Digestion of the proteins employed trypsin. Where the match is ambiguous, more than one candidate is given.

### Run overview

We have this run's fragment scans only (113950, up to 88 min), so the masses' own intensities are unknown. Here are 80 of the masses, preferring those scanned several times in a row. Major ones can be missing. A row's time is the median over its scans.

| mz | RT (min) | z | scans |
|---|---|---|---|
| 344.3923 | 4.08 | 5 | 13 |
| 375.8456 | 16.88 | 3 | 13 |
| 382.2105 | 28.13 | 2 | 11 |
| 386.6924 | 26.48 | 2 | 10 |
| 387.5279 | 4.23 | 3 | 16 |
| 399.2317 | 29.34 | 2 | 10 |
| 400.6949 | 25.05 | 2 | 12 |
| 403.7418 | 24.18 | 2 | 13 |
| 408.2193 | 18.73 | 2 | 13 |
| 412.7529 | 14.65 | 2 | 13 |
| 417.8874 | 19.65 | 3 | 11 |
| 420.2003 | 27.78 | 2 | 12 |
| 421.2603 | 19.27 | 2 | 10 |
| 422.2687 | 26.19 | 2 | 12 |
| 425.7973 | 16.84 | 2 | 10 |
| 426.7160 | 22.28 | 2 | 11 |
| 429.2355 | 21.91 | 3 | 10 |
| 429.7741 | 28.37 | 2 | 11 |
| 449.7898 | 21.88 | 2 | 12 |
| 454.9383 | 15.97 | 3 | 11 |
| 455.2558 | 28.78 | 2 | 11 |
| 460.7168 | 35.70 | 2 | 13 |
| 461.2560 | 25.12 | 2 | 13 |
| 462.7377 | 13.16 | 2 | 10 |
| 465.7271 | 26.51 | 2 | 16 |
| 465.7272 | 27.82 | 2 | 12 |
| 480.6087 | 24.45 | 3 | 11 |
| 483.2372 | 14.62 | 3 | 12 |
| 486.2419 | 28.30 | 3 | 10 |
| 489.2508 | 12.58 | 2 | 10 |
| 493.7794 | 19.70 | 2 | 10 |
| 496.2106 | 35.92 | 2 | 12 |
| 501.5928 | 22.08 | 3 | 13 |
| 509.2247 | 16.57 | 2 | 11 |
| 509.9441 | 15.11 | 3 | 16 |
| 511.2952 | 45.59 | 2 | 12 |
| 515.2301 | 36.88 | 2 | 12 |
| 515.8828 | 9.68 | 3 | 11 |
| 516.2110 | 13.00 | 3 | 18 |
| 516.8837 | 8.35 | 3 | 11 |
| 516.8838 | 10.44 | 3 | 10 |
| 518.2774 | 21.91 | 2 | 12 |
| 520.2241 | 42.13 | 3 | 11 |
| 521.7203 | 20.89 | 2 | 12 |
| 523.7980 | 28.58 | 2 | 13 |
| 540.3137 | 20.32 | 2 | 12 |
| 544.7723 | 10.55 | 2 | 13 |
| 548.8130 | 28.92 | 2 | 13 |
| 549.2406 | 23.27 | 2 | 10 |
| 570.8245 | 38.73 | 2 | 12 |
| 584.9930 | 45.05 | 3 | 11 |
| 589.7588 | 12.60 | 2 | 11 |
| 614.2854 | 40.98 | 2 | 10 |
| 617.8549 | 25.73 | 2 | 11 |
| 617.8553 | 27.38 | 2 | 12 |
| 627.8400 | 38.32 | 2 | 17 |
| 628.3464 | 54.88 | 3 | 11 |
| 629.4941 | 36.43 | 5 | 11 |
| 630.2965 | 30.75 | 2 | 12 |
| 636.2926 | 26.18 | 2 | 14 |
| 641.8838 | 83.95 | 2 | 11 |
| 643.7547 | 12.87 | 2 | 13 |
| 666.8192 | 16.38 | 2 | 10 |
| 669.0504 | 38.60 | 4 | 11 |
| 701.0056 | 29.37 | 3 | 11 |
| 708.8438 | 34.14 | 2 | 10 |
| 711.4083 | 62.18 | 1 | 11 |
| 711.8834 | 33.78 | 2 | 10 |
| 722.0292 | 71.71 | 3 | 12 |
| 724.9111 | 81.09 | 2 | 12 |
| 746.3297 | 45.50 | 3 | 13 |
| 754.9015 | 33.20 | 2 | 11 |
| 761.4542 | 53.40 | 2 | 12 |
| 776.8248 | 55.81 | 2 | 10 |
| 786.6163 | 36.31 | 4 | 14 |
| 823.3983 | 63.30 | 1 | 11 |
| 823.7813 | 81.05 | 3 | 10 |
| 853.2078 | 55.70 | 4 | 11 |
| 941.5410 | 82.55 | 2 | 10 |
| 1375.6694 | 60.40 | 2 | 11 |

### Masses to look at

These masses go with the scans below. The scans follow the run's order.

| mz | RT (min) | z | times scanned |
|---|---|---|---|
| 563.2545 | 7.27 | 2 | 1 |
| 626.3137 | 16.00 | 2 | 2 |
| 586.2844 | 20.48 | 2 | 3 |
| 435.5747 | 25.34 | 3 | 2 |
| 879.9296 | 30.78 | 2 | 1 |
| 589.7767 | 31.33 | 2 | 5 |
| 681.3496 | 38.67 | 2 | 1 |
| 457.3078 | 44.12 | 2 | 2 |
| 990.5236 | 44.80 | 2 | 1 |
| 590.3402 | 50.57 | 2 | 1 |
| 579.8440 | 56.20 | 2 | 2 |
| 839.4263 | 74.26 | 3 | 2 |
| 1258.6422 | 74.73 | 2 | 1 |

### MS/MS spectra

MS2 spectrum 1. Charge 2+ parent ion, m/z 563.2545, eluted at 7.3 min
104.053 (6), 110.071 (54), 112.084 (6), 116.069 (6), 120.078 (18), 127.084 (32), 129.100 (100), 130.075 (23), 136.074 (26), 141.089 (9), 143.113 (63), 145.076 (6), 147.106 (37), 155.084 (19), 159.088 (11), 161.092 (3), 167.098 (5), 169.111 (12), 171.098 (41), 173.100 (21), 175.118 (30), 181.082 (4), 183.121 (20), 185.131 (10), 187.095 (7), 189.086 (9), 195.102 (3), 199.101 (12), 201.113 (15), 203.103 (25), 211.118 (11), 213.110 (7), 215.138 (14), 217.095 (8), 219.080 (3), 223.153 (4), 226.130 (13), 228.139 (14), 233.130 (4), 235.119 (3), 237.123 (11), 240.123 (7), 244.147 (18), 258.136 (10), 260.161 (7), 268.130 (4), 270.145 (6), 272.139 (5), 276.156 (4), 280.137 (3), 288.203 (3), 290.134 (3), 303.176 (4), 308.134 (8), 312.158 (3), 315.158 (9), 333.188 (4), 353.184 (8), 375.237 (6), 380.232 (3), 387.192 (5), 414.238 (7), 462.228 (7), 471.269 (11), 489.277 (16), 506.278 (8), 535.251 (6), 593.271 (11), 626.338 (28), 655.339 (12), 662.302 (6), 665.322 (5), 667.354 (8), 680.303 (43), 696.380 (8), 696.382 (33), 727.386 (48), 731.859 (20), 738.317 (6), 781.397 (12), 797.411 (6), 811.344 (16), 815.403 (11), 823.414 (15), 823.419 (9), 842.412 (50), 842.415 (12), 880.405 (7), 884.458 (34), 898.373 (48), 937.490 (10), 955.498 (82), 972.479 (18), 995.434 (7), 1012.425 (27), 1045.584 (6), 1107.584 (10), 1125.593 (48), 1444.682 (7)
Ranking:
#1 INSMSMEASR: good
Labelled peaks: imm. M at 104.05, y1+ at 175.12, y3+ at 333.19, y4+ at 462.23, y5+ at 593.27, y6+ at 680.30, y7+ at 811.34, y8+ at 898.37, y9+ at 1012.43

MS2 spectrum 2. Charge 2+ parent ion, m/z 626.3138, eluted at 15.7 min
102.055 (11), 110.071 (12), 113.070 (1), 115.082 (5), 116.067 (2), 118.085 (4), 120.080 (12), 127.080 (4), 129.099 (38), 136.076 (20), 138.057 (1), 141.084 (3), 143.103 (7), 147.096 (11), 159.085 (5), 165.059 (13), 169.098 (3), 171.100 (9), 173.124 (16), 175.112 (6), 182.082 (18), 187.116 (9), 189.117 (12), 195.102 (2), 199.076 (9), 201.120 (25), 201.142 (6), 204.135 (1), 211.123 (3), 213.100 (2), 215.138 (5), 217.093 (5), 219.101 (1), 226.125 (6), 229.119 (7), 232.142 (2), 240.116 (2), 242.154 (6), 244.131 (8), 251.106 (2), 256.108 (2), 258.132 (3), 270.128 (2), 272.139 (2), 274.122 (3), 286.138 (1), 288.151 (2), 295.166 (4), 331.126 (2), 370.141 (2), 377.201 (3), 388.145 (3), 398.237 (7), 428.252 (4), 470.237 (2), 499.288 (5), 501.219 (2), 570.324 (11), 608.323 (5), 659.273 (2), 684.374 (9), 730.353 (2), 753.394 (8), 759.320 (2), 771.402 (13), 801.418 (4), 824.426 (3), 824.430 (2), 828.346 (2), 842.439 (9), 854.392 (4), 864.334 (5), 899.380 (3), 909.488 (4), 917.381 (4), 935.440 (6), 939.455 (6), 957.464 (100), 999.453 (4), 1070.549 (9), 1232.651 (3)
Ranking:
#1 KGIEAAGGSADIY: firm
Labelled peaks: imm. E at 102.06, imm. Y at 136.08, b2-NH3+ at 169.10, y1+ at 182.08, y2+ at 295.17, int GSAD at 331.13, b9-H2O++ at 377.20, b4+ at 428.25, b11-H2O++ at 470.24, b5+ at 499.29, b6+ at 570.32, b8+ at 684.37, b9-H2O+ at 753.39, b9+ at 771.40, b10-H2O+ at 824.43, b10+ at 842.44, b11-H2O+ at 939.46, b11+ at 957.46, b12+ at 1070.55

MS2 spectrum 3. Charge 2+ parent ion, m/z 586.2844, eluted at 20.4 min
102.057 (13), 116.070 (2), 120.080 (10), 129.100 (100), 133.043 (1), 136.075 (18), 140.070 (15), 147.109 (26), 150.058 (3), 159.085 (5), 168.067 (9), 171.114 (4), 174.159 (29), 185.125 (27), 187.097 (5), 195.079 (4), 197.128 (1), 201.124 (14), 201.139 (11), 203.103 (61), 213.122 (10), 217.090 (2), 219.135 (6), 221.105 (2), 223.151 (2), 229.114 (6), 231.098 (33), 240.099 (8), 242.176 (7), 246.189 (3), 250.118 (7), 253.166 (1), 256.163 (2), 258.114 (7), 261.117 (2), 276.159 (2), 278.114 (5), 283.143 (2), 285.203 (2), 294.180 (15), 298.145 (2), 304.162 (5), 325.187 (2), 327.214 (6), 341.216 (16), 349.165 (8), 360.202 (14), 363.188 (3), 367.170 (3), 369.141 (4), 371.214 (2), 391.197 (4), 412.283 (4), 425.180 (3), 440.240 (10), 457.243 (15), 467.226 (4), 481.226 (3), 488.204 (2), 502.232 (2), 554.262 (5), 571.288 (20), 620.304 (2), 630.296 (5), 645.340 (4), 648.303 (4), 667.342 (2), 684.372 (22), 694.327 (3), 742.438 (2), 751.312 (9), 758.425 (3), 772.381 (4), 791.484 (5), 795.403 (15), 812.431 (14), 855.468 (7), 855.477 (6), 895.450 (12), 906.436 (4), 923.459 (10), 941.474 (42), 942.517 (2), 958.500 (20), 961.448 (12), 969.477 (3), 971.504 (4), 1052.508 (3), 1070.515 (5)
Ranking:
#1 TEEQLNYFK: firm
Labelled peaks: imm. E at 102.06, imm. F at 120.08, imm. Y at 136.08, a2+ at 203.10, b2+ at 231.10, y2+ at 294.18, int LNY at 391.20, int NYF at 425.18, y3+ at 457.24, b4+ at 488.20, y4-NH3+ at 554.26, y4+ at 571.29, y5-NH3+ at 667.34, y5+ at 684.37, y6-NH3+ at 795.40, y6+ at 812.43, y7-H2O+ at 923.46, y7+ at 941.47, y8-H2O+ at 1052.51, y8+ at 1070.52

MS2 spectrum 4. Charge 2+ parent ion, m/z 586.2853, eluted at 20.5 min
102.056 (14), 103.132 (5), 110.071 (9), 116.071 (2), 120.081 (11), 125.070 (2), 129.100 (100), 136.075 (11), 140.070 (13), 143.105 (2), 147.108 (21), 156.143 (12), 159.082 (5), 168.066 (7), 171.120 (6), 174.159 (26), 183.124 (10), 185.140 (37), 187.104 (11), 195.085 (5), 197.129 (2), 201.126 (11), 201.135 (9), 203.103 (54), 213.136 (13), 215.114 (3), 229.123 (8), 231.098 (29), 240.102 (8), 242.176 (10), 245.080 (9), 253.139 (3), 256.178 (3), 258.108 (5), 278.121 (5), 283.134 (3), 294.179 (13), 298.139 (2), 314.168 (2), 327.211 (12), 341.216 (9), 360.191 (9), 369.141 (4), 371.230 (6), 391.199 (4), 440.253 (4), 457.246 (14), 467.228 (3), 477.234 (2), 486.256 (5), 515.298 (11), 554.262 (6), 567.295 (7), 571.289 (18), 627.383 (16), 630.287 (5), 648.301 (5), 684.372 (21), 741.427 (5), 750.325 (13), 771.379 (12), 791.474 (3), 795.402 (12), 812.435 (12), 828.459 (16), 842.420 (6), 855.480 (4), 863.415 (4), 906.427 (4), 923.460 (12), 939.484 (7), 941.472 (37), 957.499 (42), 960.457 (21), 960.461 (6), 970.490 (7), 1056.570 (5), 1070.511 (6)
Same precursor as scan 3 and at about the same time. Recurring here: scan 3's b2+, y2+, y3+, y4+, y5+, y6+, y7+ and y8+.
Ranking:
#1 TEEQLNYFK: firm
Labelled peaks: imm. E at 102.06, imm. F at 120.08, imm. Y at 136.08, a2+ at 203.10, b2+ at 231.10, y2+ at 294.18, int LNY at 391.20, y3+ at 457.25, y4-NH3+ at 554.26, y4+ at 571.29, y5+ at 684.37, y6-NH3+ at 795.40, y6+ at 812.44, y7-H2O+ at 923.46, y7+ at 941.47, y8+ at 1070.51

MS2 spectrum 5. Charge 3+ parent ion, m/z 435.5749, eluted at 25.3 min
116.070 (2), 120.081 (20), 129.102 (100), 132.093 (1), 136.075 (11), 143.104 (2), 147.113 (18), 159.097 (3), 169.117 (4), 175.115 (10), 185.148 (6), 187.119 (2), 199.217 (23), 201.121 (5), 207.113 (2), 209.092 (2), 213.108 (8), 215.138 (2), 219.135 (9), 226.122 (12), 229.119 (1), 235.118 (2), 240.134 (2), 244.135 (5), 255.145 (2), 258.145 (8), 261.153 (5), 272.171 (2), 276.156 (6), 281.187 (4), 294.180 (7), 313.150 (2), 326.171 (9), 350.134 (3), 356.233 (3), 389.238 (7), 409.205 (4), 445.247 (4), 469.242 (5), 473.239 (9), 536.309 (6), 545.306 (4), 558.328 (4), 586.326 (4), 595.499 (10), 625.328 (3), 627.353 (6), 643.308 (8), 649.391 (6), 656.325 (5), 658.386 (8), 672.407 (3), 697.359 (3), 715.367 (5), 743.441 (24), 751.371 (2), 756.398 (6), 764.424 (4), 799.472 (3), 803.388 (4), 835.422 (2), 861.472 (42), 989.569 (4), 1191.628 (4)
Ranking:
#1 LSDKPDIFLEK: firm
Labelled peaks: imm. F at 120.08, y1-H2O+ at 129.10, y1+ at 147.11, b2+ at 201.12, y2-H2O+ at 258.15, y2+ at 276.16, int PDI at 326.17, y3+ at 389.24, int PDIF at 473.24, y4+ at 536.31, int PDIFL at 586.33, y5+ at 649.39, b6+ at 656.33, int PDIFLE at 715.37, y6+ at 764.42, y7+ at 861.47, y8+ at 989.57, y10+ at 1191.63

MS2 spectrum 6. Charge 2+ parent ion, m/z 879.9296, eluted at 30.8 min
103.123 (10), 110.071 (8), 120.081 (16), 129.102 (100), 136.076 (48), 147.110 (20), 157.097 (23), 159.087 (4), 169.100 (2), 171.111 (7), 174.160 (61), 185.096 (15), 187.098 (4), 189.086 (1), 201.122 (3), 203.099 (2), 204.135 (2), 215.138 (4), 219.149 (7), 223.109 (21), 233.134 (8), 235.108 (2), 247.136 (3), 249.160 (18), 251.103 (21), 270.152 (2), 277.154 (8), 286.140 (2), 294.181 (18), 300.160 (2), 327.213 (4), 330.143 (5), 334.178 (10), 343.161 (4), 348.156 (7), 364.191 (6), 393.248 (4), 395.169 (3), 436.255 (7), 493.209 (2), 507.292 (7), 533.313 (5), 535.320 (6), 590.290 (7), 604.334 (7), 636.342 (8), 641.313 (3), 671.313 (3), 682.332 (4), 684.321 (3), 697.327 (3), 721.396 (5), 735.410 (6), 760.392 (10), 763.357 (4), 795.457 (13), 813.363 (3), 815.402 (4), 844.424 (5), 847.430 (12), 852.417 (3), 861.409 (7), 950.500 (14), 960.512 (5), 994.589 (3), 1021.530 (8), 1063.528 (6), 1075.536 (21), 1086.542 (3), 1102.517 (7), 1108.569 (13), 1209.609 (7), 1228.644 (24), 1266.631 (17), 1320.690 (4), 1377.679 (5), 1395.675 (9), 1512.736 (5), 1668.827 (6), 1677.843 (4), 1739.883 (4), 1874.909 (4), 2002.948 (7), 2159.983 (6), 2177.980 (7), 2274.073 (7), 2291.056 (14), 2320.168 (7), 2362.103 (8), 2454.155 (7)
Ranking:
#1 SYIEGTSATQADVAAFK: firm
Labelled peaks: imm. F at 120.08, y1-H2O+ at 129.10, imm. Y at 136.08, a2+ at 223.11, b2+ at 251.10, y2-NH3+ at 277.15, int ADV at 286.14, y2+ at 294.18, b3+ at 364.19, y4+ at 436.26, y5+ at 535.32, y7+ at 721.40, y9+ at 950.50, y10+ at 1021.53, y11+ at 1108.57, y12+ at 1209.61, y13+ at 1266.63, y14-H2O+ at 1377.68, y14+ at 1395.68

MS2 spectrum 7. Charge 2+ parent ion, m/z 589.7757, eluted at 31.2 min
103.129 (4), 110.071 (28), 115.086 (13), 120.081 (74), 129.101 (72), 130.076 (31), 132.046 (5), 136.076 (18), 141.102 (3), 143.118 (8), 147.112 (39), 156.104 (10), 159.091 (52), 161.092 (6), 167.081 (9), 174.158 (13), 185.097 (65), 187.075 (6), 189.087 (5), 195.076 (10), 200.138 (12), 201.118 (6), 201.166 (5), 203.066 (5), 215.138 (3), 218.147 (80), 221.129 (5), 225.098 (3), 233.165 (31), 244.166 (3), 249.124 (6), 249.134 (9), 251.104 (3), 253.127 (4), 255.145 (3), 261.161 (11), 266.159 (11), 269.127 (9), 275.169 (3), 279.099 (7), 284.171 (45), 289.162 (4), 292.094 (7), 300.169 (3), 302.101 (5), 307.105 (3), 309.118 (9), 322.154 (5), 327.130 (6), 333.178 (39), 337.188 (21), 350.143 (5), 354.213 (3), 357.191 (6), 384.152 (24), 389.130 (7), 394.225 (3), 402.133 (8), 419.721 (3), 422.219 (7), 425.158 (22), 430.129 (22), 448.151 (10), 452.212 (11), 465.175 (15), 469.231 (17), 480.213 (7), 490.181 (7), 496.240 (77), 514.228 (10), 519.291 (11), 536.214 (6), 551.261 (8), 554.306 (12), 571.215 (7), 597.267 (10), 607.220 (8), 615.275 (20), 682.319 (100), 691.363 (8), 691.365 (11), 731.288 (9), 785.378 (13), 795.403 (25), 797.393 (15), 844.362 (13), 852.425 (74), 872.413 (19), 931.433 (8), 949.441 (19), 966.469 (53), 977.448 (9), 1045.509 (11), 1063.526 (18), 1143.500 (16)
Ranking:
#1 DPNGLWYDAK: firm
Labelled peaks: y1-H2O+ at 129.10, imm. Y at 136.08, y1+ at 147.11, imm. W at 159.09, b2-H2O+ at 195.08, y2-H2O+ at 200.14, y2+ at 218.15, int YD-CO at 251.10, int PNG at 269.13, int YD at 279.10, int LW at 300.17, b3-H2O+ at 309.12, b3+ at 327.13, y3+ at 333.18, int GLW at 357.19, b4+ at 384.15, int WYD at 465.18, b5-NH3+ at 480.21, y4+ at 496.24, int WYDA at 536.21, y5+ at 682.32, y6+ at 795.40, y7+ at 852.43, y8-NH3+ at 949.44, y8+ at 966.47, y9-H2O+ at 1045.51, y9+ at 1063.53

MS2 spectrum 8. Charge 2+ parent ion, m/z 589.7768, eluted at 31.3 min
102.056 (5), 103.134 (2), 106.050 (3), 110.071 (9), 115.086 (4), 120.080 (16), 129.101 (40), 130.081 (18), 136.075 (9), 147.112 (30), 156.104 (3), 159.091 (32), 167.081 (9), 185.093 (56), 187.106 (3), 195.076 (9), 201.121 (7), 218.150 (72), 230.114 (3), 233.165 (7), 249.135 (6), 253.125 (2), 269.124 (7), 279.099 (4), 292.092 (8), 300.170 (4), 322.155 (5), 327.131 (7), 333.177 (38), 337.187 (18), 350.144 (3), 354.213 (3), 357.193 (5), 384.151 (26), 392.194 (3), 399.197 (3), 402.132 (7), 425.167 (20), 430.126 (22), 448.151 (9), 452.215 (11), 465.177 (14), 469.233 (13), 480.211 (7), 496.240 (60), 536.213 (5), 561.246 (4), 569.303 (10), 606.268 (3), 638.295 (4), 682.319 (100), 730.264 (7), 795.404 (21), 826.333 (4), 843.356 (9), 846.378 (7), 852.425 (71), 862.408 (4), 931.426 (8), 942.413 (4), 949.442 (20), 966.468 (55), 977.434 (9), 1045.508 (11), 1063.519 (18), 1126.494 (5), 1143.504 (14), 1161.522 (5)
The same precursor as scan 7 and at about the same time. The peaks in common include that scan's y2+, y3+, y4+, y5+, y6+, y7+, y8+ and y9+.
Ranking:
#1 DPNGLWYDAK: firm
Labelled peaks: y1-H2O+ at 129.10, imm. Y at 136.08, y1+ at 147.11, imm. W at 159.09, a2+ at 185.09, b2-H2O+ at 195.08, y2-NH3+ at 201.12, y2+ at 218.15, int PNG at 269.12, int YD at 279.10, int LW at 300.17, b3+ at 327.13, y3+ at 333.18, int GLW at 357.19, b4+ at 384.15, int WYD at 465.18, b5-NH3+ at 480.21, y4+ at 496.24, int WYDA at 536.21, y5+ at 682.32, y6+ at 795.40, b7+ at 846.38, y7+ at 852.43, y8-NH3+ at 949.44, y8+ at 966.47, y9-H2O+ at 1045.51, y9+ at 1063.52

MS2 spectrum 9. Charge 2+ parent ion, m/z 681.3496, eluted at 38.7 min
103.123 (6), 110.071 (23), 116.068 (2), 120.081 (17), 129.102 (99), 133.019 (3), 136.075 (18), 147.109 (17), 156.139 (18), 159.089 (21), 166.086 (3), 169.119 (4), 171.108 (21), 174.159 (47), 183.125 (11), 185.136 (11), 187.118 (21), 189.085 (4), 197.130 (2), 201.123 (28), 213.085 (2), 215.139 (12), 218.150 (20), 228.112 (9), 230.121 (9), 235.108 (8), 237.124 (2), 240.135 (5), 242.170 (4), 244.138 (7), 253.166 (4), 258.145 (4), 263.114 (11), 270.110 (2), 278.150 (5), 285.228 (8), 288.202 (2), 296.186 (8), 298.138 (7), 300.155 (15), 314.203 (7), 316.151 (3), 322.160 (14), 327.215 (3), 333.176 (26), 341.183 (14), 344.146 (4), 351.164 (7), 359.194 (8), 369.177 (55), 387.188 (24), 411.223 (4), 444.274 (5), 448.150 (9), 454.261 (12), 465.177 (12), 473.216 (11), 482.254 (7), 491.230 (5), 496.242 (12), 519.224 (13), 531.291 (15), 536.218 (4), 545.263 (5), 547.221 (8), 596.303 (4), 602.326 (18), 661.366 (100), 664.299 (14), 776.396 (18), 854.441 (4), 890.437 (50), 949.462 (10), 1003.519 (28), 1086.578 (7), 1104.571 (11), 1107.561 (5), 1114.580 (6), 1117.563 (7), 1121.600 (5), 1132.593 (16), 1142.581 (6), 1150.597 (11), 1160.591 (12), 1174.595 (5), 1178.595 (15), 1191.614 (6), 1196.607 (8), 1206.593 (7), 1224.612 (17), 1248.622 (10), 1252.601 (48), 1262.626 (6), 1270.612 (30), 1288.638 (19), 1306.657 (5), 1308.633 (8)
Ranking:
#1 LGSTLNDPEIFR: good
Labelled peaks: imm. F at 120.08, b3-H2O+ at 240.14, b3+ at 258.15, b4-H2O+ at 341.18, b4+ at 359.19, b5-H2O+ at 454.26, y10++ at 596.30, y5+ at 661.37, y6+ at 776.40, y7+ at 890.44, y8+ at 1003.52, y9+ at 1104.57, y10+ at 1191.61, y11+ at 1248.62

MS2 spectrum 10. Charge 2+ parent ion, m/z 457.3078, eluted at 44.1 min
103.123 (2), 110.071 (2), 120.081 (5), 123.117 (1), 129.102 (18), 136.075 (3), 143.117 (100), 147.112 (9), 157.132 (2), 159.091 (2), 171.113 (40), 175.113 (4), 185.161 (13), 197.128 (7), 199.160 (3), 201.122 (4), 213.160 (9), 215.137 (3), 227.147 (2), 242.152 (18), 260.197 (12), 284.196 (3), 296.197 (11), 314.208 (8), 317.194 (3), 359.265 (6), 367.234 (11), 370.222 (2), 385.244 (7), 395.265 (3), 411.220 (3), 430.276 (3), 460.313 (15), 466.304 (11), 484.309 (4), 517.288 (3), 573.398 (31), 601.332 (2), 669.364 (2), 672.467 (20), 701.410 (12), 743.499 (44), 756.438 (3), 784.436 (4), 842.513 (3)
Ranking:
#1 GLAVITVLK: firm
Labelled peaks: y1-H2O+ at 129.10, a2+ at 143.12, y1+ at 147.11, b2+ at 171.11, int IT-H2O at 197.13, int TV at 201.12, int VI at 213.16, int IT at 215.14, b3+ at 242.15, y2+ at 260.20, int LAV at 284.20, int VIT-H2O at 296.20, int VIT at 314.21, y3+ at 359.27, int AVIT at 385.24, y4+ at 460.31, y5+ at 573.40, y6+ at 672.47, y7+ at 743.50

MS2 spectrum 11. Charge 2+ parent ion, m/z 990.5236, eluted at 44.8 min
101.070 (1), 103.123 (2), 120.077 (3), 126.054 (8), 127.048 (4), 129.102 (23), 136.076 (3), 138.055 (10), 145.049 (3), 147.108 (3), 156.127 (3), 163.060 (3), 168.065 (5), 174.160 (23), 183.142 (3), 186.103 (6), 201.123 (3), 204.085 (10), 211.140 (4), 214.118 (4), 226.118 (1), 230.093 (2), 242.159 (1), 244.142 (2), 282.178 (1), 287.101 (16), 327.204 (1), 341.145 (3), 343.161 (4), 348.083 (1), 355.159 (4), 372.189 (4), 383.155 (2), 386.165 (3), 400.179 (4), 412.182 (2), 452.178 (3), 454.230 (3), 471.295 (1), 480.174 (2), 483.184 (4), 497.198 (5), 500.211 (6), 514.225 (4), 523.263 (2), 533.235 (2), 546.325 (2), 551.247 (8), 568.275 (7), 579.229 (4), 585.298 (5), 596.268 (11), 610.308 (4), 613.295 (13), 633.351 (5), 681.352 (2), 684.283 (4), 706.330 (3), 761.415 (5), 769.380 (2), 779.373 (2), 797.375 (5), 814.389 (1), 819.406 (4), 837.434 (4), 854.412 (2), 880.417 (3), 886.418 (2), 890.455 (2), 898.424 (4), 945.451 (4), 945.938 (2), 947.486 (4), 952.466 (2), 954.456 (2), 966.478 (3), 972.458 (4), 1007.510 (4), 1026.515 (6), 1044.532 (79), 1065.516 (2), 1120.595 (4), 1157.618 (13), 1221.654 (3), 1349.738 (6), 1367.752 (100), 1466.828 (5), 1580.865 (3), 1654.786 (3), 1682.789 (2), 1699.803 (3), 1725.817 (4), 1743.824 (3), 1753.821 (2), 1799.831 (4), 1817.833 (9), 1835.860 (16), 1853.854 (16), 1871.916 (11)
Ranking:
#1 GNDINVPLLPGEQSGQLTK: firm
Labelled peaks: imm. Q at 101.07, y1-H2O+ at 129.10, int NV at 214.12, b3+ at 287.10, int INV at 327.20, int NDI at 343.16, a4+ at 372.19, b4-NH3+ at 383.16, b4+ at 400.18, int PGEQ at 412.18, y4-H2O+ at 471.30, b5-NH3+ at 497.20, b5+ at 514.23, y5+ at 546.33, a6+ at 585.30, b6-NH3+ at 596.27, b6+ at 613.30, y6+ at 633.35, y7+ at 761.42, y8+ at 890.46, y9+ at 947.49, y10-H2O+ at 1026.52, y10+ at 1044.53, y11+ at 1157.62, y13-H2O+ at 1349.74, y13+ at 1367.75, y14+ at 1466.83, y15+ at 1580.87

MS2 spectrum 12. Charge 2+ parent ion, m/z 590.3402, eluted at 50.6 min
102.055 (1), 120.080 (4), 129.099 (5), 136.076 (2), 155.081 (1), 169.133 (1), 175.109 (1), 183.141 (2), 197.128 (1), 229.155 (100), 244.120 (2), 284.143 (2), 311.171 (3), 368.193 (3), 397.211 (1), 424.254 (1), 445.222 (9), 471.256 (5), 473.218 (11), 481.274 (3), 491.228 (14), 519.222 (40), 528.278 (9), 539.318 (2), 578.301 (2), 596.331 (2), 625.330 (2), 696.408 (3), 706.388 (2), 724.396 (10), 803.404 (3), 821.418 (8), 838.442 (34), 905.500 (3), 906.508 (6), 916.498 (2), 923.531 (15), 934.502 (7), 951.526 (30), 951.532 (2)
Ranking:
#1 KDGGLGPVNIPL: firm
Labelled peaks: int GP at 155.08, int PV-CO at 169.13, int PV at 197.13, y2+ at 229.16, int PVN at 311.17, int GPVN at 368.19, int PVNI at 424.25, b5+ at 471.26, b6+ at 528.28, b7+ at 625.33, a8+ at 696.41, b8-H2O+ at 706.39, b8+ at 724.40, b9-NH3+ at 821.42, b9+ at 838.44, a10+ at 923.53, b10-NH3+ at 934.50, b10+ at 951.53

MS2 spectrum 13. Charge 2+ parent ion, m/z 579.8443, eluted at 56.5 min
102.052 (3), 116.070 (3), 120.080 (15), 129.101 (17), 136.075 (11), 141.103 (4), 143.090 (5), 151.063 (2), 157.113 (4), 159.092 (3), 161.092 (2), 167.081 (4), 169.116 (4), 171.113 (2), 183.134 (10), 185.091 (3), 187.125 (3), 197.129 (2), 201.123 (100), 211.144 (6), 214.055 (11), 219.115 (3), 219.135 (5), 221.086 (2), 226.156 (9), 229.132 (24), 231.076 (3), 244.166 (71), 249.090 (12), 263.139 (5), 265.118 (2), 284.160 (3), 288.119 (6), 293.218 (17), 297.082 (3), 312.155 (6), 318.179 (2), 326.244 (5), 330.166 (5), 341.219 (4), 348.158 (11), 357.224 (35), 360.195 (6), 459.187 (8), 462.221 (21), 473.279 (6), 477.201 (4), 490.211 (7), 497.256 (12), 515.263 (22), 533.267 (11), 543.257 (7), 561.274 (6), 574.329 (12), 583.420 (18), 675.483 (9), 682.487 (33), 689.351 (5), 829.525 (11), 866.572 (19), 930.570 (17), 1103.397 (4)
Ranking:
#1 DITM(ox)VLILPK: firm
Labelled peaks: y1-H2O+ at 129.10, a2+ at 201.12, int LP at 211.14, y2-H2O+ at 226.16, y2+ at 244.17, int TM(ox) at 249.09, b3-H2O+ at 312.16, int VLI at 326.24, b3+ at 330.17, int TM(ox)V at 348.16, int M(ox)VL at 360.20, b4-H2O+ at 459.19, int M(ox)VLI at 473.28, b4+ at 477.20, y5+ at 583.42, y6+ at 682.49, b6+ at 689.35, y7+ at 829.53, y8-CH4SO+ at 866.57, y8+ at 930.57

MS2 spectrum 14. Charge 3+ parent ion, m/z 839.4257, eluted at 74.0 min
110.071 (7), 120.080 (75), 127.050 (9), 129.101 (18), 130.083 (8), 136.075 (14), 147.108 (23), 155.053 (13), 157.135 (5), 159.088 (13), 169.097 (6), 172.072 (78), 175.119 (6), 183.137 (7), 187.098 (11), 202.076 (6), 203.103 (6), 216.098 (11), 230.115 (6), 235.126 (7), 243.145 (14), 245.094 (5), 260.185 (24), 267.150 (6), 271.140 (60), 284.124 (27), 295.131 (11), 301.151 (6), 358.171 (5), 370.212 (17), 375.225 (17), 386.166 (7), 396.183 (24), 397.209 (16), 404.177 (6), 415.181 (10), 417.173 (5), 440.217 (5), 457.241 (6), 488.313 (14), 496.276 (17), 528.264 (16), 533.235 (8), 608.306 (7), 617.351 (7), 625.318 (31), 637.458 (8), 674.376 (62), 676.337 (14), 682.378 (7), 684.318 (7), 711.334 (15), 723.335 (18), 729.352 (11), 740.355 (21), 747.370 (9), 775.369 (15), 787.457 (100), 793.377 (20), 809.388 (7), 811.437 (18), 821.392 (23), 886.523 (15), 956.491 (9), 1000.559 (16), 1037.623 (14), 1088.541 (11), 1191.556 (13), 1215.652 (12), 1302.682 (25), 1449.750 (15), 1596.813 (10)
Ranking:
#1 GNVVSTNTFFFSTNNVIGEIDIK: firm
Labelled peaks: imm. F at 120.08, y1-H2O+ at 129.10, b2+ at 172.07, int TN at 216.10, a3+ at 243.15, b3+ at 271.14, b4+ at 370.21, y3+ at 375.23, int STNT at 404.18, int GEID at 415.18, int STNN at 417.17, b5-NH3+ at 440.22, b5+ at 457.24, y4+ at 488.31, y5+ at 617.35, y6+ at 674.38, y7+ at 787.46, y8+ at 886.52, y9+ at 1000.56, y11+ at 1215.65, y12+ at 1302.68, y13+ at 1449.75, y14+ at 1596.81

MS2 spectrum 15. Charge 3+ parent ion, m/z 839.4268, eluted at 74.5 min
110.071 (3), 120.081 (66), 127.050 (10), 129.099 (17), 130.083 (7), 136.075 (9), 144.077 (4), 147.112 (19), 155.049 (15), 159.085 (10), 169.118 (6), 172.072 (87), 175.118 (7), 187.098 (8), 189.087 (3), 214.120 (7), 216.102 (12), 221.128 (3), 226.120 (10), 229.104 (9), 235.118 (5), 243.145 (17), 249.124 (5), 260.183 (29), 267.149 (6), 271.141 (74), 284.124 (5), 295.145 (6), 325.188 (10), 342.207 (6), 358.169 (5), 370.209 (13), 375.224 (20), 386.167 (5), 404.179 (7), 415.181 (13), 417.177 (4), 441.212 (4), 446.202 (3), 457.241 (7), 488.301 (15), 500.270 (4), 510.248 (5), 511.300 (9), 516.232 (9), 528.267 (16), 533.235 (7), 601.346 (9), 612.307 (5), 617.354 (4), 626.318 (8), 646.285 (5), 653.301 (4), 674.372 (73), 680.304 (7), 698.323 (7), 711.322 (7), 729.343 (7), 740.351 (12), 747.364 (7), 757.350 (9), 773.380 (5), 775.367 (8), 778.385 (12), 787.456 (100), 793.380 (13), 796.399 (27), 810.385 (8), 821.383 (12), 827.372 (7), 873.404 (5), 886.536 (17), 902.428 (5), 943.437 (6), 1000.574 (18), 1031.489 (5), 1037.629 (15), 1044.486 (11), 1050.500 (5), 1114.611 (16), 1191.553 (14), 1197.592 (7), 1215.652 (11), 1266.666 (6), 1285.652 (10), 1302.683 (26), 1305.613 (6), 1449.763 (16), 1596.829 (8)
The same precursor as scan 14 and at about the same time. Recurring here: scan 14's y5+, y6+, y7+, y9+, y11+, y12+, y13+ and y14+.
Ranking:
#1 GNVVSTNTFFFSTNNVIGEIDIK: firm
Labelled peaks: imm. F at 120.08, a2+ at 144.08, y1+ at 147.11, b2+ at 172.07, int ST at 189.09, int NV at 214.12, int TF-CO at 221.13, a3+ at 243.15, int TF at 249.12, int FF-CO at 267.15, b3+ at 271.14, int FF at 295.15, b4+ at 370.21, y3+ at 375.22, int STNT at 404.18, int GEID at 415.18, int STNN at 417.18, b5+ at 457.24, y5+ at 617.35, y6+ at 674.37, b8+ at 773.38, y7+ at 787.46, b9-H2O+ at 902.43, y9+ at 1000.57, b10-NH3+ at 1050.50, y10+ at 1114.61, y11+ at 1215.65, y12-NH3+ at 1285.65, y12+ at 1302.68, y13+ at 1449.76, y14+ at 1596.83

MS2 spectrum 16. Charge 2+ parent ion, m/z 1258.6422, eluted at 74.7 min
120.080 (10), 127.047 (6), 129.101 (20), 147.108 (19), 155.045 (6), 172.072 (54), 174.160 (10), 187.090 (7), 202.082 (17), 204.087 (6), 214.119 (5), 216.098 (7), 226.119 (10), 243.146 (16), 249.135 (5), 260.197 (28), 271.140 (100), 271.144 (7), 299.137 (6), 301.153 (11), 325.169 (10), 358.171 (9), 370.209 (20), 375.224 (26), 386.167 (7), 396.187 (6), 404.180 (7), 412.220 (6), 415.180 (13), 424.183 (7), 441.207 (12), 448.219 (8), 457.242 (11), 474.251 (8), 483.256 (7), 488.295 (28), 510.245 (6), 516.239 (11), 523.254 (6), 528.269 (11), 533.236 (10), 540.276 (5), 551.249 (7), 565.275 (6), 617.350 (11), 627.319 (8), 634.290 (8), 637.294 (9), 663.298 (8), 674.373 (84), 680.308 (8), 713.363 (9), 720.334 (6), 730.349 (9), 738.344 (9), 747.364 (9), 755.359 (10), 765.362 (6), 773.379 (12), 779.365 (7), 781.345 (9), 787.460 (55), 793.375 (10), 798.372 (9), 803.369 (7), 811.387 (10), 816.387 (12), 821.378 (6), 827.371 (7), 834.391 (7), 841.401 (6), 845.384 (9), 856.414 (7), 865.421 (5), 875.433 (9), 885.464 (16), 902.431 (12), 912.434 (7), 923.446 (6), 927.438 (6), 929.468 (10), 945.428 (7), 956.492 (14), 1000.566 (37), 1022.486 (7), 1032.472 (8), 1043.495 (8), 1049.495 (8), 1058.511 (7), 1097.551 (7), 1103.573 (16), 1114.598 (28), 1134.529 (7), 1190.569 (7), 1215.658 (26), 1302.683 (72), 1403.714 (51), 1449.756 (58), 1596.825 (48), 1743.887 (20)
The same neutral mass as scan 15, in a different charge state and at about the same time. The peaks in common include that scan's y5+, y6+, y7+, y9+, y11+, y12+, y13+ and y14+.
Ranking:
#1 GNVVSTNTFFFSTNNVIGEIDIK: firm
Labelled peaks: imm. F at 120.08, y1-H2O+ at 129.10, b2-NH3+ at 155.05, b2+ at 172.07, int NV at 214.12, int TN at 216.10, a3+ at 243.15, y2+ at 260.20, b3+ at 271.14, b4+ at 370.21, y3+ at 375.22, int STNT at 404.18, int GEID at 415.18, b5+ at 457.24, b6-H2O+ at 540.28, y5+ at 617.35, y6+ at 674.37, b8+ at 773.38, y7+ at 787.46, b9-H2O+ at 902.43, y9+ at 1000.57, b10-H2O+ at 1049.50, y11+ at 1215.66, y12+ at 1302.68, y13+ at 1449.76, y14+ at 1596.83, y15+ at 1743.89

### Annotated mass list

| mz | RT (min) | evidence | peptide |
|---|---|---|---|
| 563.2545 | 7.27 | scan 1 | INSMSMEASR |
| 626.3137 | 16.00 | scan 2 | KGIEAAGGSADIY |
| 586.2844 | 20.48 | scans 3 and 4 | TEEQLNYFK |
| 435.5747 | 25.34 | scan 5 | LSDKPDIFLEK |
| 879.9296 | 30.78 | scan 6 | SYIEGTSATQADVAAFK |
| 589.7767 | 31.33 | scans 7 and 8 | DPNGLWYDAK |
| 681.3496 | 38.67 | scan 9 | LGSTLNDPEIFR |
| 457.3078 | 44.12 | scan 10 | GLAVITVLK |
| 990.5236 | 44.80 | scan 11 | GNDINVPLLPGEQSGQLTK |
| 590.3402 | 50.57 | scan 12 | KDGGLGPVNIPL |
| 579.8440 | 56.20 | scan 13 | DITM(ox)VLILPK |
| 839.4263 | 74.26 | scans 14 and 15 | GNVVSTNTFFFSTNNVIGEIDIK |
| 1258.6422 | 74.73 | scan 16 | GNVVSTNTFFFSTNNVIGEIDIK |